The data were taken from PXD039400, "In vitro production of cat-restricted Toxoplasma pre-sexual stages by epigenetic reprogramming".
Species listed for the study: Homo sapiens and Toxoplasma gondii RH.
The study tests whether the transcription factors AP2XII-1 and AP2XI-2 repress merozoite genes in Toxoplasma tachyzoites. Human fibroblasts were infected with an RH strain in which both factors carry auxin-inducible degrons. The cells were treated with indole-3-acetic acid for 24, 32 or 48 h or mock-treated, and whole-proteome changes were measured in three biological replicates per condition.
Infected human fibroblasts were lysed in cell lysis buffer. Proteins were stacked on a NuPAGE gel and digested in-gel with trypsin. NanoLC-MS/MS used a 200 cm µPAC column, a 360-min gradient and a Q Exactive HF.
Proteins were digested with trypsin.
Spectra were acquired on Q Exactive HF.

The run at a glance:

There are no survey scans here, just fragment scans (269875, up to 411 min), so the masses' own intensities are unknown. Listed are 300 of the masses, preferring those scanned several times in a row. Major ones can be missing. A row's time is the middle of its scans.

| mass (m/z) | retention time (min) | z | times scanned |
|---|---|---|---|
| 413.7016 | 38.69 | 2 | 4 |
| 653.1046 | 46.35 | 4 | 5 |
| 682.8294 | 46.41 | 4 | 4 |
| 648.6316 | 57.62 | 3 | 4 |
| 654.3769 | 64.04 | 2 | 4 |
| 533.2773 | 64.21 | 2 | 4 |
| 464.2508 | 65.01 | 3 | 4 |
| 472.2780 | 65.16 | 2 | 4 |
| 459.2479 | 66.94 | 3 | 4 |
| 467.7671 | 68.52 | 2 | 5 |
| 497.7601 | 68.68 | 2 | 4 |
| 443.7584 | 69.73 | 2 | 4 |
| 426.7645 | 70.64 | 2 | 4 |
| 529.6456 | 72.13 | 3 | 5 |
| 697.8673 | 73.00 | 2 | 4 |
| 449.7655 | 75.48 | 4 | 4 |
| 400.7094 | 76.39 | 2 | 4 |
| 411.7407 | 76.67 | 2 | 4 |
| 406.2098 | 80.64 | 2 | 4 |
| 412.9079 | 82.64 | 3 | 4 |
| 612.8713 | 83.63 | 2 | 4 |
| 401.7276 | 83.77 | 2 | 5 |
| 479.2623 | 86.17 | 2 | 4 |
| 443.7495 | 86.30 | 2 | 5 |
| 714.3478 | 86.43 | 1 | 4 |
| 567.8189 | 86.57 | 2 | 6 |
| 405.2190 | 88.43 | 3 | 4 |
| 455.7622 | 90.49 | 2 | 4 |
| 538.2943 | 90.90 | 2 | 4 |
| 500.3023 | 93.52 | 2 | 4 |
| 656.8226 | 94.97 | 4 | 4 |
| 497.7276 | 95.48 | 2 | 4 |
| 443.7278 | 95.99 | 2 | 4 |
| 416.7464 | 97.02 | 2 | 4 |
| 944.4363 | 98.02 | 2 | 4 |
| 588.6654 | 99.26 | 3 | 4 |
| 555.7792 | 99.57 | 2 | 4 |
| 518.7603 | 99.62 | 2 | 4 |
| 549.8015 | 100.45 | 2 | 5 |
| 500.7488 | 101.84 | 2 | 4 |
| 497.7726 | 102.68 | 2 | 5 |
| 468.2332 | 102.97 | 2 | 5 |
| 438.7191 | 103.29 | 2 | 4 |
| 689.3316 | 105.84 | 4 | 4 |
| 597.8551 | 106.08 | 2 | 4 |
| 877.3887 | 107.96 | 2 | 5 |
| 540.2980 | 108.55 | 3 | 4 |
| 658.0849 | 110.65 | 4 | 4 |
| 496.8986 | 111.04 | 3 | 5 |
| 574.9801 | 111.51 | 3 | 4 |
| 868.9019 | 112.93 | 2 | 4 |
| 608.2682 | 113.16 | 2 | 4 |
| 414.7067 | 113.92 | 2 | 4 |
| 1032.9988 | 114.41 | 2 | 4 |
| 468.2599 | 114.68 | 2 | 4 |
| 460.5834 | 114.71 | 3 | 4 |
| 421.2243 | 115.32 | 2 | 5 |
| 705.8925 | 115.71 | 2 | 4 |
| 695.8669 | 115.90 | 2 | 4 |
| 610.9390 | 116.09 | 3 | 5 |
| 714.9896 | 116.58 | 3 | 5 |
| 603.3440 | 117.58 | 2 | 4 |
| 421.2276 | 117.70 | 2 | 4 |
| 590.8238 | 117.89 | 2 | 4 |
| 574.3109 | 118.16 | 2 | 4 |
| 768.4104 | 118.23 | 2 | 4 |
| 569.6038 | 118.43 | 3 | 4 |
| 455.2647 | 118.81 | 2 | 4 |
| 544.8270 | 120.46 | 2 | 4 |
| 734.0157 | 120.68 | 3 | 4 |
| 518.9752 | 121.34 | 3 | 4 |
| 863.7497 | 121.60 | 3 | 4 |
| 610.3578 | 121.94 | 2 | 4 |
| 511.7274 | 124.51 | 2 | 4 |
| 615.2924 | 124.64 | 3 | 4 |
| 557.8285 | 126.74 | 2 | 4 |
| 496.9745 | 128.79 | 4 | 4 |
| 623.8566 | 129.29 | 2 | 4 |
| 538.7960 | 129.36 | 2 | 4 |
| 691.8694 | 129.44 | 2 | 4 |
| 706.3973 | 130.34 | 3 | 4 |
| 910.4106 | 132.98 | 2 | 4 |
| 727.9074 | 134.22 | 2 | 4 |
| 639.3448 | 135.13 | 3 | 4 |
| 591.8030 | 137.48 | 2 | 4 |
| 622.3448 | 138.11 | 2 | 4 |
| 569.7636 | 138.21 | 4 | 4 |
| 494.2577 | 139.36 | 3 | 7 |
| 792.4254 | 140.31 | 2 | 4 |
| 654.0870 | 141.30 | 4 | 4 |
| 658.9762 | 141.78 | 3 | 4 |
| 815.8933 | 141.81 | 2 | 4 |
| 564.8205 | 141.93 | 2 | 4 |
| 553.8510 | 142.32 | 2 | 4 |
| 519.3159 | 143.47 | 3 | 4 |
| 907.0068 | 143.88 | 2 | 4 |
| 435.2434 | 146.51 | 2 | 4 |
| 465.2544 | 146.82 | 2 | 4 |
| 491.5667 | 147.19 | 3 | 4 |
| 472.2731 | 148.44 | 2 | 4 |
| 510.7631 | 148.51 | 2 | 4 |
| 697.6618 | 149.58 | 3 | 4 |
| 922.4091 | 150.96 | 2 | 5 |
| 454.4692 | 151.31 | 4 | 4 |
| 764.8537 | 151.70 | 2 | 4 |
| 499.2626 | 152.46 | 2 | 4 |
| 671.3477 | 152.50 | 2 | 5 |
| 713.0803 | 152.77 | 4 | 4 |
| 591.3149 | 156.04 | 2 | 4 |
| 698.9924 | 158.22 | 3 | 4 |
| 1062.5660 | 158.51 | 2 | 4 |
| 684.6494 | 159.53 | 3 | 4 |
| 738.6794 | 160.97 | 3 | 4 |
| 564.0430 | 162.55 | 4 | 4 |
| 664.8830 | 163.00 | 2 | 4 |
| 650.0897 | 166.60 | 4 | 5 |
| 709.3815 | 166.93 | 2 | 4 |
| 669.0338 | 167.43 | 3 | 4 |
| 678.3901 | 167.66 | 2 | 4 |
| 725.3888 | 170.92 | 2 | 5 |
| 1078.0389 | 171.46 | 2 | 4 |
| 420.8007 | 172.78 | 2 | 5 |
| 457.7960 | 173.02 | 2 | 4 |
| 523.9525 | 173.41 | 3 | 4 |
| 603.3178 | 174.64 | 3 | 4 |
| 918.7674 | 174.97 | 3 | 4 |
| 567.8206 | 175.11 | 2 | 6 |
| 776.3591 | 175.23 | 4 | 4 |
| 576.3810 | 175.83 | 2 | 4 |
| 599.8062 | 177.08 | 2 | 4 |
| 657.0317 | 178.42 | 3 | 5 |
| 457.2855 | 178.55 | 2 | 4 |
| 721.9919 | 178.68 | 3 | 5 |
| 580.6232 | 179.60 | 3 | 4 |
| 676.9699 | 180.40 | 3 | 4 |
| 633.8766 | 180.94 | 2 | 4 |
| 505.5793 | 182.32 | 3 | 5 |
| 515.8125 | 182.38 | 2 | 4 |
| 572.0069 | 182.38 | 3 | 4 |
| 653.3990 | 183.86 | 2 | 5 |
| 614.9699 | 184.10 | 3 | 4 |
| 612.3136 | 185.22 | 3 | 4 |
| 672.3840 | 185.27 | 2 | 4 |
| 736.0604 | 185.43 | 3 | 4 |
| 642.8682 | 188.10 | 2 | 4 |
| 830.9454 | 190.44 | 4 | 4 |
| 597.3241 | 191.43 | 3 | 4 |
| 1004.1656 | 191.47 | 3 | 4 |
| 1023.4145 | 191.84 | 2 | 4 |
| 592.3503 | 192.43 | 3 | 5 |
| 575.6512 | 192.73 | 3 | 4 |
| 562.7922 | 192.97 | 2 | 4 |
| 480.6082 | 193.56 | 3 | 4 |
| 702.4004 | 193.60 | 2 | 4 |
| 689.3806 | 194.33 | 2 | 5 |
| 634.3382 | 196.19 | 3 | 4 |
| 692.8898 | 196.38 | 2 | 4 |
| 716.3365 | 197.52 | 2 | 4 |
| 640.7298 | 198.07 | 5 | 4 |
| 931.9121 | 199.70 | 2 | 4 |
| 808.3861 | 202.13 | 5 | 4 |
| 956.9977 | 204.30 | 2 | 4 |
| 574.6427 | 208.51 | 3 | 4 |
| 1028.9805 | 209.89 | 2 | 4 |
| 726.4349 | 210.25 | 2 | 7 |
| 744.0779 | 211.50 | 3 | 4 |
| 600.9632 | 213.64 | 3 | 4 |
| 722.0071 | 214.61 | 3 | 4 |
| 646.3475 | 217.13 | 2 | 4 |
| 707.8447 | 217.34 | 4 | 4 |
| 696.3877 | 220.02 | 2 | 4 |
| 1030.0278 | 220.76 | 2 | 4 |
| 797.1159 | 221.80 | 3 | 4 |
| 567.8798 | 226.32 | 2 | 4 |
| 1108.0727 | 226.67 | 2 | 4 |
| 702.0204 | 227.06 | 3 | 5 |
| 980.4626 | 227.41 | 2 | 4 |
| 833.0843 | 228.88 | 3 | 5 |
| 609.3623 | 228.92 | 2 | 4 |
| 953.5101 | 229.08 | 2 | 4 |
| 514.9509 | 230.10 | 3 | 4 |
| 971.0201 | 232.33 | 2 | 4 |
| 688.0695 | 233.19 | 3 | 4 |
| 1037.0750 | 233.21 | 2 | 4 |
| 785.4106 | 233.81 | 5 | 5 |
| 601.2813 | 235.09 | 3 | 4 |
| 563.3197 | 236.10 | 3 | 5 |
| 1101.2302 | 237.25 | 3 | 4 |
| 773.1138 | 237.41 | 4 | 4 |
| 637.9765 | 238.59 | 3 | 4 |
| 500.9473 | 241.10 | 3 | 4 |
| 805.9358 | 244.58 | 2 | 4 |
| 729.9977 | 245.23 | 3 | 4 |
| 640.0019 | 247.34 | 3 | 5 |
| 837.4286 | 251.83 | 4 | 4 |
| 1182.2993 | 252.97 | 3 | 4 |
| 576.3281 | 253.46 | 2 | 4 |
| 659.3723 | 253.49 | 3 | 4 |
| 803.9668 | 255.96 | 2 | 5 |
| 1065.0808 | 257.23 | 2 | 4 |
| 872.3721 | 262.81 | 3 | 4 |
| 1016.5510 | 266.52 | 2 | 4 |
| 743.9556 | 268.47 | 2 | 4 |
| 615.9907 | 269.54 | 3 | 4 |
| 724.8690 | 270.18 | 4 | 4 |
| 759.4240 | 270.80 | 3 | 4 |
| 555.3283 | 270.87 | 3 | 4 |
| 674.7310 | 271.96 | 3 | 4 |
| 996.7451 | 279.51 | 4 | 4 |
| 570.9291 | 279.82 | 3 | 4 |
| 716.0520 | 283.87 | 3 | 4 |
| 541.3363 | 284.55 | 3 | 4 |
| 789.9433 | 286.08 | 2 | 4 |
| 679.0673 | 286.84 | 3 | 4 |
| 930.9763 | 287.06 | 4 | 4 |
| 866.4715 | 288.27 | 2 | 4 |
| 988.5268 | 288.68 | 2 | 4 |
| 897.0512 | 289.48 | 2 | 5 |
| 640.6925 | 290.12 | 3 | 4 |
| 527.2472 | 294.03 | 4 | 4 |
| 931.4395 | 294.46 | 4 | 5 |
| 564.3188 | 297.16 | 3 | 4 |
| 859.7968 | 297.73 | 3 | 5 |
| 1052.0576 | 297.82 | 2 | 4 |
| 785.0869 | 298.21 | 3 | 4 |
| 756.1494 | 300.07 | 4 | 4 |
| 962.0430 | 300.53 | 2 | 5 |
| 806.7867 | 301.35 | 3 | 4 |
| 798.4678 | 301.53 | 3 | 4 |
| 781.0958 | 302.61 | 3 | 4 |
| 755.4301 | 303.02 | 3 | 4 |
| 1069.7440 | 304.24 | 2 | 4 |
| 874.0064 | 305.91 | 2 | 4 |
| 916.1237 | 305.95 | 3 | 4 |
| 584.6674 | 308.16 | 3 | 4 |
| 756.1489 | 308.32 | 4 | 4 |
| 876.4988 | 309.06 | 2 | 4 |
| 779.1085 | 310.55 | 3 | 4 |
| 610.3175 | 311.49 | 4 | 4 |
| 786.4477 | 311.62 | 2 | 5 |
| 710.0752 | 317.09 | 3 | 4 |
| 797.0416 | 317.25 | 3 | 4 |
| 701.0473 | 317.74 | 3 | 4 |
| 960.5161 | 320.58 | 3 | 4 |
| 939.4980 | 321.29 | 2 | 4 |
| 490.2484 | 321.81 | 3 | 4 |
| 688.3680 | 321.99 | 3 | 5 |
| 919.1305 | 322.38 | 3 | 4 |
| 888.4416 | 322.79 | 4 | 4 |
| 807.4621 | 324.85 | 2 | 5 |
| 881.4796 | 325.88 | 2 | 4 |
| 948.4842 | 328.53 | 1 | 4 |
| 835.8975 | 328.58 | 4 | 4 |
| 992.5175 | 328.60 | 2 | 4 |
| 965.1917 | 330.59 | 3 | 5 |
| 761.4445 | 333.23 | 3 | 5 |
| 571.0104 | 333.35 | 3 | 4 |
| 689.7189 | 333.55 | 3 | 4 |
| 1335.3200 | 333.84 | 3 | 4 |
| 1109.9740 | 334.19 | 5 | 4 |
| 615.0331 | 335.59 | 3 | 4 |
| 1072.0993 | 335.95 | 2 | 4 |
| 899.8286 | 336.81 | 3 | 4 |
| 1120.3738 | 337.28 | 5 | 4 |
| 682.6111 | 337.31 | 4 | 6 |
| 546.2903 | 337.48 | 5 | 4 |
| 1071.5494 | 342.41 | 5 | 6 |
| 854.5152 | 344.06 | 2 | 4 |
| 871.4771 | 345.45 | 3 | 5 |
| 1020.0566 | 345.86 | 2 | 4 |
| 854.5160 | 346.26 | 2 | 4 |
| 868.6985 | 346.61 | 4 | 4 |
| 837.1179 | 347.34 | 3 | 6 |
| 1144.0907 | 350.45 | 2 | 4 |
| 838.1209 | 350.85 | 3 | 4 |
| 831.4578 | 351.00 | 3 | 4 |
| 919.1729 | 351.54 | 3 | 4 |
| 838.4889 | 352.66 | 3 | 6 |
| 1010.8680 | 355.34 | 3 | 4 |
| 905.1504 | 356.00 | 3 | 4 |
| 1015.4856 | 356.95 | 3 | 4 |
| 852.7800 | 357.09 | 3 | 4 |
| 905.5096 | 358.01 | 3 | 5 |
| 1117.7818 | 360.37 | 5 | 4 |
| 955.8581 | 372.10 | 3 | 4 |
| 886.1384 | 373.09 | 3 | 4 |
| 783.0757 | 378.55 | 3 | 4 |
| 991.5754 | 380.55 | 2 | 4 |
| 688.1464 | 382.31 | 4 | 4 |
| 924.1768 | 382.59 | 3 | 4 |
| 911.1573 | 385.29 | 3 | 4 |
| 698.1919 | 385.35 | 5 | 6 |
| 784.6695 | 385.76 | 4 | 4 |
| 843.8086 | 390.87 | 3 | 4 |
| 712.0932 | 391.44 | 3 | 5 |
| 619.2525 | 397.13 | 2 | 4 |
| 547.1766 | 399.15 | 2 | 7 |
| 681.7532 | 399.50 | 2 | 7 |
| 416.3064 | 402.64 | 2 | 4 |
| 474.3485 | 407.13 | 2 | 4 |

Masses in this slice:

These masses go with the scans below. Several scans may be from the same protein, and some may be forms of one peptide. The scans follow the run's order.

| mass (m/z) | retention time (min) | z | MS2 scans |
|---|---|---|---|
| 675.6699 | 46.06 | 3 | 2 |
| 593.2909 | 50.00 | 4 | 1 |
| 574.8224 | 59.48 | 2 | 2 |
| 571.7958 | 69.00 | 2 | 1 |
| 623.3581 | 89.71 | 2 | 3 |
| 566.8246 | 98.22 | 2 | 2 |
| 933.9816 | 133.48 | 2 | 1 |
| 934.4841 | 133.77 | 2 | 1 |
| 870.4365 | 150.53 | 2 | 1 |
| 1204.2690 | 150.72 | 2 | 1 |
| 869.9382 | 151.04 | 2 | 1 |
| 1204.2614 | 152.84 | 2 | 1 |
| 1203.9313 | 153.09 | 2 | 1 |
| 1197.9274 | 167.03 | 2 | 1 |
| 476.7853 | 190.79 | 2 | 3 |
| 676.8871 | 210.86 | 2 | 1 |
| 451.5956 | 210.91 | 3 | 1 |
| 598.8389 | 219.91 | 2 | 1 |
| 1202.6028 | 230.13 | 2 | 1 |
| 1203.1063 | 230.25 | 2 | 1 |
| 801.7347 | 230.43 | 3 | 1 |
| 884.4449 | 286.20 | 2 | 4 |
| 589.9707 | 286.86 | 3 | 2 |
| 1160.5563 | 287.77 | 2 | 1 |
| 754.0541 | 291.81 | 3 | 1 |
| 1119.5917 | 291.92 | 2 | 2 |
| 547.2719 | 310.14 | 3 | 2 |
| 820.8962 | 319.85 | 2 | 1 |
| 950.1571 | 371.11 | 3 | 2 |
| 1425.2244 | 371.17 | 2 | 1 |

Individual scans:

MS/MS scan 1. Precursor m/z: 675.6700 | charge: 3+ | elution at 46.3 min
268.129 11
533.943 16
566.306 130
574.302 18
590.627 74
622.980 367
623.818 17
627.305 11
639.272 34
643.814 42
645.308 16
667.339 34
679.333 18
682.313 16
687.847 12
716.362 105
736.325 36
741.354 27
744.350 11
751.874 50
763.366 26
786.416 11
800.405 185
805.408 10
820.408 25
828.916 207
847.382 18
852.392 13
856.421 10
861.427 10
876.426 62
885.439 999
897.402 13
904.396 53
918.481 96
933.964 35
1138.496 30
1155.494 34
Annotation: none
Match: unidentified

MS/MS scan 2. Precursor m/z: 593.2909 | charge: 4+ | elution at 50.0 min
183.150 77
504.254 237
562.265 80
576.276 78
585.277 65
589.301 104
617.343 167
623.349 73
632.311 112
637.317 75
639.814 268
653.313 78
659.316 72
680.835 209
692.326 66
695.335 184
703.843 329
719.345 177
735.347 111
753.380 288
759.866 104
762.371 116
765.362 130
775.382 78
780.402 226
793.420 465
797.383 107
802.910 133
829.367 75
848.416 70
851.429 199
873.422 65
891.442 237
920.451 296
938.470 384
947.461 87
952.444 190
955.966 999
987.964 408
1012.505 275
Annotation:
504.254: y5
585.277: b17^3+
617.343: y6
780.402: y7
851.429: y8
920.451: y9-H2O
938.470: y9
952.444: y18^2+
955.966: y19-CH4SO^2+
987.964: y19^2+
1012.505: b10
Match: GQPIAGGM(ox)QRPDAHSAYLGGSQR (90%)

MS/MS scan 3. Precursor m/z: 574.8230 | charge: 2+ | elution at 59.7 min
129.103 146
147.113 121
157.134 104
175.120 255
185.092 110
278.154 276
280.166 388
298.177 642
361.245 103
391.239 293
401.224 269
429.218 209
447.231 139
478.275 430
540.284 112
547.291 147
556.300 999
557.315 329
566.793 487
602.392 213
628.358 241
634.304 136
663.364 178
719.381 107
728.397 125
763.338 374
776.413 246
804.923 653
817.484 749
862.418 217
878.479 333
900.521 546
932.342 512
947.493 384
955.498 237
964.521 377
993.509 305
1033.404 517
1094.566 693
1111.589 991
Annotation:
129.103: y1-H2O
147.113: y1
157.134: a2
361.245: y3
602.392: y5
817.484: y7
900.521: y8-CH4SO
947.493: y8-NH3
964.521: y8
Match: ALM(ox)SQLQTLK (90%)

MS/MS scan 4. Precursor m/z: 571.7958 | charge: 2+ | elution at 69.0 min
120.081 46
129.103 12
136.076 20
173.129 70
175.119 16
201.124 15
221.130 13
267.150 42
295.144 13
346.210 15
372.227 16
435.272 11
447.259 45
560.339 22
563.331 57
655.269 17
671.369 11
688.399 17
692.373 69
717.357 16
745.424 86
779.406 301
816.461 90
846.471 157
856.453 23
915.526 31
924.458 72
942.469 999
Annotation:
120.081: immonium F
136.076: immonium Y
173.129: a2
175.119: y1
201.124: b2
435.272: y3
563.331: y4
692.373: y5
779.406: y6
924.458: y7-H2O
942.469: y7
Match: TVYSEQFIR (99%)

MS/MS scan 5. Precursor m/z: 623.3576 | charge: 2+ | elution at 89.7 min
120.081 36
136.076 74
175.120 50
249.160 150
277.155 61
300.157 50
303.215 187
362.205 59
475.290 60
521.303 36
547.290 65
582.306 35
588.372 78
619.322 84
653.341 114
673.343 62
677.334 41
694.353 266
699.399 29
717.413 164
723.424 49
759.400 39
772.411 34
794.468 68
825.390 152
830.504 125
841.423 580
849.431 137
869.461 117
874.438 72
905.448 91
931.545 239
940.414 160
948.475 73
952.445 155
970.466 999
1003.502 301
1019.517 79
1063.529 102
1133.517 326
Annotation:
362.205: y3
475.290: y4
521.303: y9-H2O^2+
588.372: y5
699.399: y6-H2O
717.413: y6
830.504: y7
931.545: y8
Match: VSQTLELLSQK (90%)

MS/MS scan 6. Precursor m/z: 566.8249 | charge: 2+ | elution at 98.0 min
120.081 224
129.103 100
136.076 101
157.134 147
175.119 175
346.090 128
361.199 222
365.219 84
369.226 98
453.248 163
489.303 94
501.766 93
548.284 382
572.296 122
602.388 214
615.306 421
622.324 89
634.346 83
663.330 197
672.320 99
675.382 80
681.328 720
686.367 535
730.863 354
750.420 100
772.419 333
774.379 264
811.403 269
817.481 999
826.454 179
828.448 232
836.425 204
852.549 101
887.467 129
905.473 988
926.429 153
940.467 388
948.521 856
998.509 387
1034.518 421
Relative to scan 3, this peptide measures about 16.00 Da lighter. The peaks in common include scan 3's y5 and y7. Shifted by that mass: scan 3's y8 to 948.521.
Annotation:
129.103: y1-H2O
157.134: a2
489.303: y4
602.388: y5
817.481: y7
948.521: y8
Match: ALMSQLQTLK (90%)

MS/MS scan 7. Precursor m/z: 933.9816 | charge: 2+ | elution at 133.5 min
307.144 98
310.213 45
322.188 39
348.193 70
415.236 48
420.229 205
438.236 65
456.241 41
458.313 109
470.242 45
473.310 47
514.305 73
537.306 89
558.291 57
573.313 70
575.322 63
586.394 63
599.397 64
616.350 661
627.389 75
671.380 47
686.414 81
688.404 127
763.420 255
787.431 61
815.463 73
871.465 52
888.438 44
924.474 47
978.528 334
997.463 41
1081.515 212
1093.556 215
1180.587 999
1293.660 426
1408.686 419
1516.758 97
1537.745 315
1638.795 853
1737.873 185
Annotation:
458.313: y4
686.414: y6
815.463: y7
888.438: b8
924.474: parent-H2O^2+
978.528: y8
1093.556: y9
1180.587: y10
1293.660: y11
1408.686: y12
1537.745: y13
1638.795: y14
1737.873: y15
Match: KVTEDISDYEIDVAIR isolated at M+1 (99%)

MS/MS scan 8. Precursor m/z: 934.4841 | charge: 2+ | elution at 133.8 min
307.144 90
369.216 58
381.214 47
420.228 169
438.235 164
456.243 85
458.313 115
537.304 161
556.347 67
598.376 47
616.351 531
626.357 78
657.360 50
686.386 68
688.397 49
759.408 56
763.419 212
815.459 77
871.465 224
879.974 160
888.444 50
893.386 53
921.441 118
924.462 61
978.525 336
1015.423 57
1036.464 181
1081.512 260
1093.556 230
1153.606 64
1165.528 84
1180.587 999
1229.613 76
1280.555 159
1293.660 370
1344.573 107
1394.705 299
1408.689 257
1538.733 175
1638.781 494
Annotation:
458.313: y4
815.459: y7
888.444: b8
924.462: parent-H2O^2+
978.525: y8
1093.556: y9
1180.587: y10
1293.660: y11
1408.689: y12
1638.781: y14
Match: KVTEDISDYEIDVAIR isolated at M+2 (99%)

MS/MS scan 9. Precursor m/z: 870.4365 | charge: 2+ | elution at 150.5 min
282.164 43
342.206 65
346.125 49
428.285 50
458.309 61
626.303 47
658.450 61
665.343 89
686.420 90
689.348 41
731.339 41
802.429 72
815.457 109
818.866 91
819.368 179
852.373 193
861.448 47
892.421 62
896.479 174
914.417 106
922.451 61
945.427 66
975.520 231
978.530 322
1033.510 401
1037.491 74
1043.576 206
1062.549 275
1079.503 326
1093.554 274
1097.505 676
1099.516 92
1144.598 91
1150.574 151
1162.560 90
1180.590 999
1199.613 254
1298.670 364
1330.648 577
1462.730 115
Annotation:
346.125: int TED
458.309: y4
686.420: y6
815.457: y7
978.530: y8
1093.554: y9
1162.560: y10-H2O
1180.590: y10
Match: VTEDISDYEIDVAIR isolated at M+2 (90%)

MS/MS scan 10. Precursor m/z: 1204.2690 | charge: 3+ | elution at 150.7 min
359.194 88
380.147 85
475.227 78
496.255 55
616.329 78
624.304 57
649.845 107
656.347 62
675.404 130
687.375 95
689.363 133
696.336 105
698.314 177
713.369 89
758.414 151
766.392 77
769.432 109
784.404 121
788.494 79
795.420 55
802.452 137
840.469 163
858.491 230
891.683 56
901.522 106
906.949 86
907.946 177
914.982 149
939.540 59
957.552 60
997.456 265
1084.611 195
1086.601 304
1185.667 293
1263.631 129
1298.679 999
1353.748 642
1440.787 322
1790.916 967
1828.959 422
Annotation:
359.194: y3
496.255: int PGQNV
616.329: y6
687.375: y7
696.336: b9-NH3
713.369: b9
758.414: y8
766.392: b10-H2O
784.404: b10
840.469: y9-NH3
914.982: y20^2+
1084.611: y12
1185.667: y13
1263.631: y27^2+
1353.748: y15
1440.787: y16
1828.959: y20
Match: ANGVAASAAAPTTPGQNVSDPGSFSPATGGLVAAGSLPDK isolated at M+2 (85%)

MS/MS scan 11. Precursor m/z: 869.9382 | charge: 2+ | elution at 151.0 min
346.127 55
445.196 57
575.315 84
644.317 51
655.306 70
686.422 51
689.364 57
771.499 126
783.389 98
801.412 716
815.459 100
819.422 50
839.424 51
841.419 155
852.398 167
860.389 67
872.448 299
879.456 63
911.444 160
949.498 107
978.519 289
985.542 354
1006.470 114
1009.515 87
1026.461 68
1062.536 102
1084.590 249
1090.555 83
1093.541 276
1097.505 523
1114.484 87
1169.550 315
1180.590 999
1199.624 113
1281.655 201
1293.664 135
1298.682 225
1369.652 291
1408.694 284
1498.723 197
Annotation:
346.127: int TED
445.196: b4
686.422: y6
815.459: y7
978.519: y8
1093.541: y9
1180.590: y10
1293.664: y11
1408.694: y12
Match: VTEDISDYEIDVAIR isolated at M+1 (99%)

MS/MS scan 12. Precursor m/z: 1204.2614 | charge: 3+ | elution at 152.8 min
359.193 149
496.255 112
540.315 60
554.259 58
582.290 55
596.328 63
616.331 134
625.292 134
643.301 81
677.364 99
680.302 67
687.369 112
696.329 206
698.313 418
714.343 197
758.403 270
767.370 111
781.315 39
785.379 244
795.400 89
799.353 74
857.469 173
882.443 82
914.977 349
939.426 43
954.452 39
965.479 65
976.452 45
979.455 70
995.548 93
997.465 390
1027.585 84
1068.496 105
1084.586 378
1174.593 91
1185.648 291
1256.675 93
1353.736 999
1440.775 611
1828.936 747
Annotation:
359.193: y3
496.255: int PGQNV
554.259: b7-H2O
582.290: int PTTPGQ
616.331: y6
625.292: b8-H2O
643.301: b8
677.364: y15^2+
687.369: y7
696.329: b9-H2O
714.343: b9
758.403: y8
767.370: b10-H2O
785.379: b10
857.469: y9
882.443: b11
914.977: y20^2+
965.479: b12-H2O
1027.585: y11
1084.586: y12
1185.648: y13
1256.675: y14
1353.736: y15
1440.775: y16
1828.936: y20
Match: AN(deam)GVAASAAAPTTPGQNVSDPGSFSPATGGLVAAGSLPDK isolated at M+1 (90%)

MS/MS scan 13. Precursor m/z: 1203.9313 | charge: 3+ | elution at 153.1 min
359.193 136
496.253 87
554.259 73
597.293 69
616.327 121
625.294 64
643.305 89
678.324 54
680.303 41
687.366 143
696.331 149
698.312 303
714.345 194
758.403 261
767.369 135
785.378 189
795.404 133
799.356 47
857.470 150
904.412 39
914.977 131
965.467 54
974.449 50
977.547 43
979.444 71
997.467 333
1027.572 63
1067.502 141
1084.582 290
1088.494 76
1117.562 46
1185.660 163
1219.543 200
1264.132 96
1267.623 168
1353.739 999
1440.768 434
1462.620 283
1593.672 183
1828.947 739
Annotation:
359.193: y3
496.253: int PGQNV
554.259: b7-H2O
616.327: y6
625.294: b8-H2O
643.305: b8
687.366: y7
696.331: b9-H2O
714.345: b9
758.403: y8
767.369: b10-H2O
785.378: b10
857.470: y9
914.977: y20^2+
965.467: b12-H2O
1027.572: y11
1067.502: b13-NH3
1185.660: y13
1353.739: y15
1440.768: y16
1828.947: y20
Match: AN(deam)GVAASAAAPTTPGQNVSDPGSFSPATGGLVAAGSLPDK (80%)

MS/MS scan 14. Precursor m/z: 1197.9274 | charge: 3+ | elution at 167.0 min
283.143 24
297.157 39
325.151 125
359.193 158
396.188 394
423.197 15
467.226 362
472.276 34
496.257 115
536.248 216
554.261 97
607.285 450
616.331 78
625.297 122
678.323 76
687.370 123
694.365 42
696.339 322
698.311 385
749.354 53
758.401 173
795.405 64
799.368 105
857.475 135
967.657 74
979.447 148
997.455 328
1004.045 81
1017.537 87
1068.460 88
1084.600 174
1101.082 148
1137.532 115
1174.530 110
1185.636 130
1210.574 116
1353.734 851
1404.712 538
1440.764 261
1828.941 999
Annotation:
283.143: int PGQ
297.157: a4
325.151: b4
359.193: y3
396.188: b5
467.226: b6
472.276: y4
536.248: b7-H2O
554.261: b7
607.285: b8-H2O
616.331: y6
625.297: b8
678.323: b9-H2O
687.370: y7
696.339: b9
749.354: b10-H2O
758.401: y8
857.475: y9
1084.600: y12
1185.636: y13
1353.734: y15
1440.764: y16
1828.941: y20
Match: AN(-nh3)GVAASAAAPTTPGQNVSDPGSFSPATGGLVAAGSLPDK (35%)

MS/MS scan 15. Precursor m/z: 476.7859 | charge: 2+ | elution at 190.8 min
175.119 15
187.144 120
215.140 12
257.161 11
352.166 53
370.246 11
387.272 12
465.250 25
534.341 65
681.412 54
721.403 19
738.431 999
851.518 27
Annotation:
175.119: y1
187.144: a2
215.140: b2
257.161: y2-NH3
352.166: int GFF
370.246: y3-NH3
387.272: y3
465.250: int IGFF
534.341: y4
681.412: y5
721.403: y6-NH3
738.431: y6
851.518: y7
Match: TIGFFLVR (99%)

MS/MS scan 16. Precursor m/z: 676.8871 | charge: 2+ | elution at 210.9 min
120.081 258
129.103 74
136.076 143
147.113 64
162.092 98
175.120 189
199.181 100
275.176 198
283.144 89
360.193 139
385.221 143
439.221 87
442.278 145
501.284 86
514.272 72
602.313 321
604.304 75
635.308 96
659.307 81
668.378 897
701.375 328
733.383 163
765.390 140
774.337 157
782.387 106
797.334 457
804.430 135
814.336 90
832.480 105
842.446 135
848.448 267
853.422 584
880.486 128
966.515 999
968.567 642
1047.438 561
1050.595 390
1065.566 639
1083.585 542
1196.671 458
Annotation:
120.081: immonium F
136.076: immonium Y
175.120: y1
385.221: b3
668.378: parent-NH3^2+
782.387: b6
853.422: b7
966.515: b8
968.567: y8
1065.566: b9
1083.585: y9
1196.671: y10
Match: RLDSYFALVLR (99%)

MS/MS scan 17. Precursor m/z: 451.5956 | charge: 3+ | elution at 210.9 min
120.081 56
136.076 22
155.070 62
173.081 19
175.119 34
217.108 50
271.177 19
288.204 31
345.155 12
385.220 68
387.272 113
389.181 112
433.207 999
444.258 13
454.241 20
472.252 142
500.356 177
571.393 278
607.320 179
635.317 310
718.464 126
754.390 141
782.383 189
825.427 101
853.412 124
The same neutral mass as scan 16, at another charge and at about the same time. Recurring here: that scan's b3, b6 and y1.
Annotation:
120.081: immonium F
136.076: immonium Y
175.119: y1
271.177: y2-NH3
288.204: y2
385.220: b3
387.272: y3
444.258: a4
454.241: b4-H2O
472.252: b4
500.356: y4
571.393: y5
607.320: a5
635.317: b5
718.464: y6
754.390: a6
782.383: b6
Match: RLDSYFALVLR (99%)

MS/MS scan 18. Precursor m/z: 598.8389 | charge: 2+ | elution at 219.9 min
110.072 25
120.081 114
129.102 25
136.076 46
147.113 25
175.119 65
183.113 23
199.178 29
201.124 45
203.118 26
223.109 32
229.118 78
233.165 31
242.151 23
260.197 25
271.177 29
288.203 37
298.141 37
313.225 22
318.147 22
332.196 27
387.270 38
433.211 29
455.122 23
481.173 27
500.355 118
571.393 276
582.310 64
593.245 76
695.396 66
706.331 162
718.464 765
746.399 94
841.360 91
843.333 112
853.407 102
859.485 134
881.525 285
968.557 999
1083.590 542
Compared with scan 16, the neutral mass is about 156.10 Da lighter. Shared peaks include scan 16's y1, y8 and y9. Moved by the same mass: that scan's b3 to 229.118 (b2 here).
Annotation:
120.081: immonium F
136.076: immonium Y
175.119: y1
201.124: a2
229.118: b2
271.177: y2-NH3
288.203: y2
298.141: b3-H2O
332.196: int FAL
387.270: y3
500.355: y4
571.393: y5
718.464: y6
881.525: y7
968.557: y8
1083.590: y9
Match: LDSYFALVLR (99%)

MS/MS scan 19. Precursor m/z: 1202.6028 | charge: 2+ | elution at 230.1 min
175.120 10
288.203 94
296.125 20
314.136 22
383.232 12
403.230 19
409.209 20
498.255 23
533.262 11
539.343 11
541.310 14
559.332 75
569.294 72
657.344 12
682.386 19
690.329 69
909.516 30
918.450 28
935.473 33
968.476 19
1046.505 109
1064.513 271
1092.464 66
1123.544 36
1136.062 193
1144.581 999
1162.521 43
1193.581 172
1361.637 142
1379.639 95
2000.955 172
Annotation:
175.120: y1
288.203: y2
296.125: b3-H2O
314.136: b3
383.232: int PTIA
403.230: y3
409.209: b4-H2O
498.255: b5
559.332: y4
569.294: b6
682.386: b7
690.329: y11^2+
909.516: b9
918.450: y7-NH3
935.473: y7
1046.505: y8-H2O
1064.513: y8
1136.062: y20-NH3^2+
1144.581: y20^2+
1162.521: y9-NH3
1193.581: parent-NH3^2+
1361.637: y11-H2O
2000.955: b18
Match: DPTIAALNLDTVDENFDRDLR isolated at M+1 (99%)

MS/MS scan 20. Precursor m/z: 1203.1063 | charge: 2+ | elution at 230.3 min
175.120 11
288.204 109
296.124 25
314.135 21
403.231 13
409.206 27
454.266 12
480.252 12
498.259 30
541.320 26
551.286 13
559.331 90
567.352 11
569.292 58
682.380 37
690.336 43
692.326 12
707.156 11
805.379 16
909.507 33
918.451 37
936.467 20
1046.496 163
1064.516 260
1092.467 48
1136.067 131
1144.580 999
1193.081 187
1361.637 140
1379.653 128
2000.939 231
Annotation:
175.120: y1
288.204: y2
296.124: b3-H2O
314.135: b3
403.231: y3
409.206: b4-H2O
454.266: int PTIAA
480.252: b5-H2O
498.259: b5
541.320: y4-H2O
551.286: b6-H2O
559.331: y4
567.352: int PTIAAL
569.292: b6
682.380: b7
690.336: y11^2+
909.507: b9
918.451: y7-NH3
1046.496: y8-H2O
1064.516: y8
1136.067: y20-NH3^2+
1144.580: y20^2+
1193.081: parent-H2O^2+
1361.637: y11-H2O
1379.653: y11
2000.939: b18
Match: DPTIAALNLDTVDENFDRDLR isolated at M+2 (99%)

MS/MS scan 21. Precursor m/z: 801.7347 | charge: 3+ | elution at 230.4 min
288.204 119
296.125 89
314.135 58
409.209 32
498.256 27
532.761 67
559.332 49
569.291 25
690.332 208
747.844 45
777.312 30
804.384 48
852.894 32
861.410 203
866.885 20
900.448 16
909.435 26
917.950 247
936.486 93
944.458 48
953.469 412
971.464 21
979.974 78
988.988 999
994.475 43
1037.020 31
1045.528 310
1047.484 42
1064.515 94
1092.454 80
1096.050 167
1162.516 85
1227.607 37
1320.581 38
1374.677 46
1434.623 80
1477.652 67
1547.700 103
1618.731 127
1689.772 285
Annotation:
288.204: y2
296.125: b3-H2O
314.135: b3
409.209: b4-H2O
498.256: b5
532.761: y8^2+
559.332: y4
569.291: b6
690.332: y11^2+
747.844: y12^2+
804.384: y13^2+
852.894: y14-NH3^2+
861.410: y14^2+
909.435: y15-NH3^2+
917.950: y15^2+
944.458: y16-H2O^2+
953.469: y16^2+
979.974: y17-H2O^2+
988.988: y17^2+
1037.020: y18-NH3^2+
1045.528: y18^2+
1047.484: y8-NH3
1064.515: y8
1096.050: y19^2+
1162.516: y9-NH3
1477.652: y12-NH3
Match: DPTIAALNLDTVDENFDRDLR (99%)

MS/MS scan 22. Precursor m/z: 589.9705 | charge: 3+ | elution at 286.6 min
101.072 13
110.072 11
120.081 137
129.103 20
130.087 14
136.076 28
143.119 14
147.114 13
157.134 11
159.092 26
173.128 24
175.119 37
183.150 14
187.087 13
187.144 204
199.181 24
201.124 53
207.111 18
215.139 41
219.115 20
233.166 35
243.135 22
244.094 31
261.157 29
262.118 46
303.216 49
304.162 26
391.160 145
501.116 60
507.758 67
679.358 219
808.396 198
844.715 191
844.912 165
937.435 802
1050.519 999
Annotation:
120.081: immonium F
129.103: y1-H2O
130.087: y1-NH3
147.114: y1
187.144: a2
215.139: b2
243.135: int EL
244.094: int NE
262.118: int FN
303.216: y2
391.160: int FNE
679.358: y5
808.396: y6
937.435: y7
1050.519: y8
Match: TIFNELLEEFNDRK (99%)

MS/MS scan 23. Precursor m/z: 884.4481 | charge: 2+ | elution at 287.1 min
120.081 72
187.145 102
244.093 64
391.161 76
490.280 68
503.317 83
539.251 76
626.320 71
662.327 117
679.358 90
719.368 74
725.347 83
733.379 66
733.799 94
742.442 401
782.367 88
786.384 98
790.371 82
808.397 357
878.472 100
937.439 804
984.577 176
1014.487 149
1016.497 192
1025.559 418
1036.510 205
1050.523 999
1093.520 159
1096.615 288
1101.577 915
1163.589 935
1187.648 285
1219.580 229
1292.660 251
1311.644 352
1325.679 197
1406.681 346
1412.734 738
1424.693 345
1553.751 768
Same neutral mass as scan 22, at another charge. Recurring here: that scan's y5, y6, y7 and y8.
Annotation:
120.081: immonium F
187.145: a2
244.093: int NE
391.161: int FNE
662.327: y5-NH3
679.358: y5
790.371: y6-H2O
808.397: y6
937.439: y7
1050.523: y8
1163.589: y9
1219.580: b10-NH3
1292.660: y10
1406.681: y11
1553.751: y12
Match: TIFNELLEEFNDRK (99%)

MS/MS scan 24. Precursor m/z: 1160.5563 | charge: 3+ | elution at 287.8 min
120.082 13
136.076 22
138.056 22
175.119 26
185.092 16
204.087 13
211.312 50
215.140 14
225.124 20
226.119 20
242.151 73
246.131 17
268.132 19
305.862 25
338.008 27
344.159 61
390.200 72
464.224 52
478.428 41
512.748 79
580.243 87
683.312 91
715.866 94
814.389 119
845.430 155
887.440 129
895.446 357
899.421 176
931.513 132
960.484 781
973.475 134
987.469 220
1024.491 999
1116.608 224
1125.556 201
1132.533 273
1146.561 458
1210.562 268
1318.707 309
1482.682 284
Annotation:
120.082: immonium F
136.076: immonium Y
175.119: y1
225.124: b2-NH3
242.151: b2
464.224: y7^2+
512.748: y8^2+
580.243: y4
1024.491: y8
1146.561: y10-CH4SO
1210.562: y10
Match: LQFELYN(deam)QLNDETQFSALLGEPPHIM(ox)EER isolated at M+1 (25%); or LQFELYNQLN(deam)DETQFSALLGEPPHIM(ox)EER isolated at M+1 (20%); or LQFELYNQLNDETQ(deam)FSALLGEPPHIM(ox)EER isolated at M+1 (5%); or LQFELYNQ(deam)LNDETQFSALLGEPPHIM(ox)EER isolated at M+1 (5%)

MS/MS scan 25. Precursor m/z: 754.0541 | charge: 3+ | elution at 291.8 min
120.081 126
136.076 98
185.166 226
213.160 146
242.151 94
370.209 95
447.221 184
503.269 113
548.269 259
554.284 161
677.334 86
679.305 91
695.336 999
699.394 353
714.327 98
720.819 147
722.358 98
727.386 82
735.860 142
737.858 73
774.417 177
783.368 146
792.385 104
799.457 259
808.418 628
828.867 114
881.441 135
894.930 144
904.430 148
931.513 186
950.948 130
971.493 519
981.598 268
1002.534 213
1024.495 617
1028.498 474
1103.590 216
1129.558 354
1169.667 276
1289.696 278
Annotation:
120.081: immonium F
136.076: immonium Y
185.166: a2
213.160: b2
242.151: int LQ
370.209: int LQQ
447.221: y4
548.269: y5
677.334: y6-H2O
695.336: y6
783.368: y14^2+
808.418: y7
894.930: y16-H2O^2+
931.513: b8
971.493: y8
1024.495: y18^2+
1028.498: y9
1129.558: y10
1289.696: b12
Match: VILQQIVDAETGYLFTNDAK plus a sodium ion in place of a proton (+21.982 Da), site not determined (90%)

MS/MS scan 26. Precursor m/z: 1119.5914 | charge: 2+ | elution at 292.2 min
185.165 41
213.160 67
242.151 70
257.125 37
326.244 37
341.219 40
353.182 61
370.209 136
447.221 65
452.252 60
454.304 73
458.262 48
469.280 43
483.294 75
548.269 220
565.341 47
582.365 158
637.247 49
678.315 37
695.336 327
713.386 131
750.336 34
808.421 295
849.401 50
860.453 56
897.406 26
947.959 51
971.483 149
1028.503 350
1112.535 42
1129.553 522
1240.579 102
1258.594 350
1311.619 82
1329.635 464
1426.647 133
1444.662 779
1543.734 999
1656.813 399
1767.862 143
Against scan 25, the neutral mass is about 21.97 Da lighter. Shared peaks include that scan's b2, y4, y5, y6, y7, y8, y9 and y10.
Annotation:
185.165: a2
213.160: b2
242.151: int LQ
257.125: int QQ
326.244: b3
341.219: int QIV
370.209: int LQQ
447.221: y4
454.304: b4
469.280: int QQIV
483.294: int ILQQ
548.269: y5
565.341: b5-NH3
582.365: b5
678.315: y6-NH3
695.336: y6
808.421: y7
947.959: y17-H2O^2+
971.483: y8
1028.503: y9
1112.535: y10-NH3
1129.553: y10
1240.579: y11-H2O
1258.594: y11
1311.619: y12-H2O
1329.635: y12
1426.647: y13-H2O
1444.662: y13
1543.734: y14
1656.813: y15
Match: VILQQIVDAETGYLFTNDAK (99%)

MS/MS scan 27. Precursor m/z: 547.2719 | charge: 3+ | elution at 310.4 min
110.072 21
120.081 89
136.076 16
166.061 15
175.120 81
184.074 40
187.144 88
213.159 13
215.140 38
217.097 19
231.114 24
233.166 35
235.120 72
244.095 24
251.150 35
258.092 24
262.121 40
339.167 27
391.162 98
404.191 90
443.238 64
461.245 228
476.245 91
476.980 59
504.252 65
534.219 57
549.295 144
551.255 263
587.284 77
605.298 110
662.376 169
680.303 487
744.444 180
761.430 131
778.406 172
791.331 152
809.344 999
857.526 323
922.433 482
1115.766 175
Relative to scan 23, this peptide measures about 128.09 Da lighter. Shifted by that mass: that scan's y6 to 680.303 (y5 here), y7 to 809.344 (y6 here), y8 to 922.433 (y7 here).
Annotation:
120.081: immonium F
175.120: y1
187.144: a2
215.140: b2
244.095: int NE
262.121: int FN
391.162: int FNE
404.191: y3
476.245: b4
551.255: y4
587.284: b5-H2O
605.298: b5
680.303: y5
791.331: y6-H2O
809.344: y6
922.433: y7
Match: TIFNELLEEFNDR (99%)

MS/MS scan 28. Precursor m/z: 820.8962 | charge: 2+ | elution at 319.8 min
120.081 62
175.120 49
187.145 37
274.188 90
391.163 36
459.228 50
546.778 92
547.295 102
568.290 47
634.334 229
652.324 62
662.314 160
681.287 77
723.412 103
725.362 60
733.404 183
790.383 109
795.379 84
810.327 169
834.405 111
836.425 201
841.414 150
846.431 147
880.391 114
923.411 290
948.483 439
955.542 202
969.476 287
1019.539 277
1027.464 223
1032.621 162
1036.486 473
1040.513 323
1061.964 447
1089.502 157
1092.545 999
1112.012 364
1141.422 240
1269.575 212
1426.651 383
Relative to scan 27, the neutral mass is about 0.98 Da heavier. Recurring here: scan 27's y1. Moved by the same mass: scan 27's y5 to 681.287, y6 to 810.327, y7 to 923.411.
Annotation:
120.081: immonium F
175.120: y1
187.145: a2
459.228: b4-NH3
681.287: y5
810.327: y6
923.411: y7
1426.651: y11
Match: TIFNELLEEFN(deam)DR (75%)

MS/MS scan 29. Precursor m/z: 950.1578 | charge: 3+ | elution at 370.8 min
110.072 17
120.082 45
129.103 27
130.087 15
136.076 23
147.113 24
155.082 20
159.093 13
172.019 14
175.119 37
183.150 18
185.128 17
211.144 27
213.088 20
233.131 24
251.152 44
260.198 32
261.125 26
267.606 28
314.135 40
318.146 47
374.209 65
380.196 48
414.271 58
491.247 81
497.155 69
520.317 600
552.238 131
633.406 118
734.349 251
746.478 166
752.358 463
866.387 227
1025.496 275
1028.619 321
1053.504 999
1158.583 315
Annotation:
110.072: immonium H
120.082: immonium F
129.103: y1-H2O
130.087: y1-NH3
136.076: immonium Y
147.113: y1
155.082: int PG
183.150: int LP-CO
211.144: int LP
213.088: int PD
233.131: int PY-CO
251.152: b2
260.198: y2
261.125: int PY
314.135: int PDT
374.209: int LPY
380.196: b3
520.317: y4
552.238: b5
633.406: y5
734.349: b7-H2O
746.478: y6
752.358: b7
1053.504: b10
Match: LHEGDSLPGFPSPDTFEYLILPYLK (90%)

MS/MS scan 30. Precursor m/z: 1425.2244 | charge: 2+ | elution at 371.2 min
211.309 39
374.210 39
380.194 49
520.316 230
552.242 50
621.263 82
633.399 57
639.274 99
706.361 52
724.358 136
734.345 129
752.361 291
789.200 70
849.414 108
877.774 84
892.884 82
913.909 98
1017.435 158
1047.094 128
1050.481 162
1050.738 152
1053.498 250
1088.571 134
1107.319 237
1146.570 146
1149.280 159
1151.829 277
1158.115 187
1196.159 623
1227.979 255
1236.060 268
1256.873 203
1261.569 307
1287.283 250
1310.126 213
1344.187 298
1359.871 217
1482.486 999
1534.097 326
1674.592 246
Annotation:
380.194: b3
520.316: y4
552.242: b5
621.263: b6-H2O
633.399: y5
639.274: b6
734.345: b7-H2O
752.361: b7
849.414: b8
913.909: b17^2+
1053.498: b10
Match: LHEGDSLPGFPSPDTFEYLILPYLK isolated at M+1 (90%)

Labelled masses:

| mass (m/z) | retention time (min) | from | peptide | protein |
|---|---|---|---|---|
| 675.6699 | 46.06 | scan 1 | unlabelled | - |
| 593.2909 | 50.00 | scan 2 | GQPIAGGM(ox)QRPDAHSAYLGGSQR | Dynamin-like protein, putative (B9Q341) |
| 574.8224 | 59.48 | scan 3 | ALM(ox)SQLQTLK | Dynamin-like protein, putative (B9Q341) |
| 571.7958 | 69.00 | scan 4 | TVYSEQFIR | Dynamin-like protein, putative (B9Q341) |
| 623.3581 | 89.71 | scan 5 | VSQTLELLSQK | Dynamin-like protein, putative (B9Q341) |
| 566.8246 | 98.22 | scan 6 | ALMSQLQTLK | Dynamin-like protein, putative (B9Q341) |
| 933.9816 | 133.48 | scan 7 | KVTEDISDYEIDVAIR isolated at M+1 | Dynamin-like protein, putative (B9Q341) |
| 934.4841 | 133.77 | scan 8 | KVTEDISDYEIDVAIR isolated at M+2 | Dynamin-like protein, putative (B9Q341) |
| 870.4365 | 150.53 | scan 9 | VTEDISDYEIDVAIR isolated at M+2 | Dynamin-like protein, putative (B9Q341) |
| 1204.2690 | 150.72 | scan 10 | ANGVAASAAAPTTPGQNVSDPGSFSPATGGLVAAGSLPDK isolated at M+2 | Dynamin-like protein, putative (B9Q341) |
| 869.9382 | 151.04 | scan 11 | VTEDISDYEIDVAIR isolated at M+1 | Dynamin-like protein, putative (B9Q341) |
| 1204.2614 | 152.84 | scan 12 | AN(deam)GVAASAAAPTTPGQNVSDPGSFSPATGGLVAAGSLPDK isolated at M+1 | Dynamin-like protein, putative (B9Q341) |
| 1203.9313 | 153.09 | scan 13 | AN(deam)GVAASAAAPTTPGQNVSDPGSFSPATGGLVAAGSLPDK (uncertain) | Dynamin-like protein, putative (B9Q341), if the peptide is right |
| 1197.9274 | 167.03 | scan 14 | AN(-nh3)GVAASAAAPTTPGQNVSDPGSFSPATGGLVAAGSLPDK (only a guess) | Dynamin-like protein, putative (B9Q341), if the peptide is right |
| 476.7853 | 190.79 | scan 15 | TIGFFLVR | Dynamin-like protein, putative (B9Q341) |
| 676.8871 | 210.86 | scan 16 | RLDSYFALVLR | Dynamin-like protein, putative (B9Q341) |
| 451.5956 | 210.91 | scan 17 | RLDSYFALVLR | Dynamin-like protein, putative (B9Q341) |
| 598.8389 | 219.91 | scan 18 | LDSYFALVLR | Dynamin-like protein, putative (B9Q341) |
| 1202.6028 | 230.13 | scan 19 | DPTIAALNLDTVDENFDRDLR isolated at M+1 | Dynamin-like protein, putative (B9Q341) |
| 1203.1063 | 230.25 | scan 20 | DPTIAALNLDTVDENFDRDLR isolated at M+2 | Dynamin-like protein, putative (B9Q341) |
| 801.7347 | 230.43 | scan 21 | DPTIAALNLDTVDENFDRDLR | Dynamin-like protein, putative (B9Q341) |
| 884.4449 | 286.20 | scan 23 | TIFNELLEEFNDRK | Dynamin-like protein, putative (B9Q341) |
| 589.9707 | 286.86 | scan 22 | TIFNELLEEFNDRK | Dynamin-like protein, putative (B9Q341) |
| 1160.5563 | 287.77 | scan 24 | LQFELYN(deam)QLNDETQFSALLGEPPHIM(ox)EER isolated at M+1 (only a guess) | Dynamin-like protein, putative (B9Q341), if the peptide is right |
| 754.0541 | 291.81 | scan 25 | VILQQIVDAETGYLFTNDAK, carrying a sodium ion in place of a proton (+21.982 Da) at an undetermined site | Dynamin-like protein, putative (B9Q341) |
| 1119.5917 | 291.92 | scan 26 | VILQQIVDAETGYLFTNDAK | Dynamin-like protein, putative (B9Q341) |
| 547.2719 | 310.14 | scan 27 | TIFNELLEEFNDR | Dynamin-like protein, putative (B9Q341) |
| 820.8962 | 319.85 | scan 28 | TIFNELLEEFN(deam)DR (uncertain) | Dynamin-like protein, putative (B9Q341), if the peptide is right |
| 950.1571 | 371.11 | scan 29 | LHEGDSLPGFPSPDTFEYLILPYLK | Dynamin-like protein, putative (B9Q341) |
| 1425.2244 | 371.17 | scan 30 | LHEGDSLPGFPSPDTFEYLILPYLK isolated at M+1 | Dynamin-like protein, putative (B9Q341) |

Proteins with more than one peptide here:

- Scans 2, 3, 4, 5, 6, 7, 8, 9, 10, 11, 12, 15, 16, 17, 18, 19, 20, 21, 22, 23, 25, 26, 27, 29 and 30: 15 peptides of Dynamin-like protein, putative (BN1205_058930, B9Q341, Toxoplasma gondii). These scans cover residues 409-462, 475-485, 518-537, 619-627, 632-642, 651-658, 694-703, 712-732 and 759-821 of its 860 residues. Scans 13, 14, 24 and 28 may belong here too.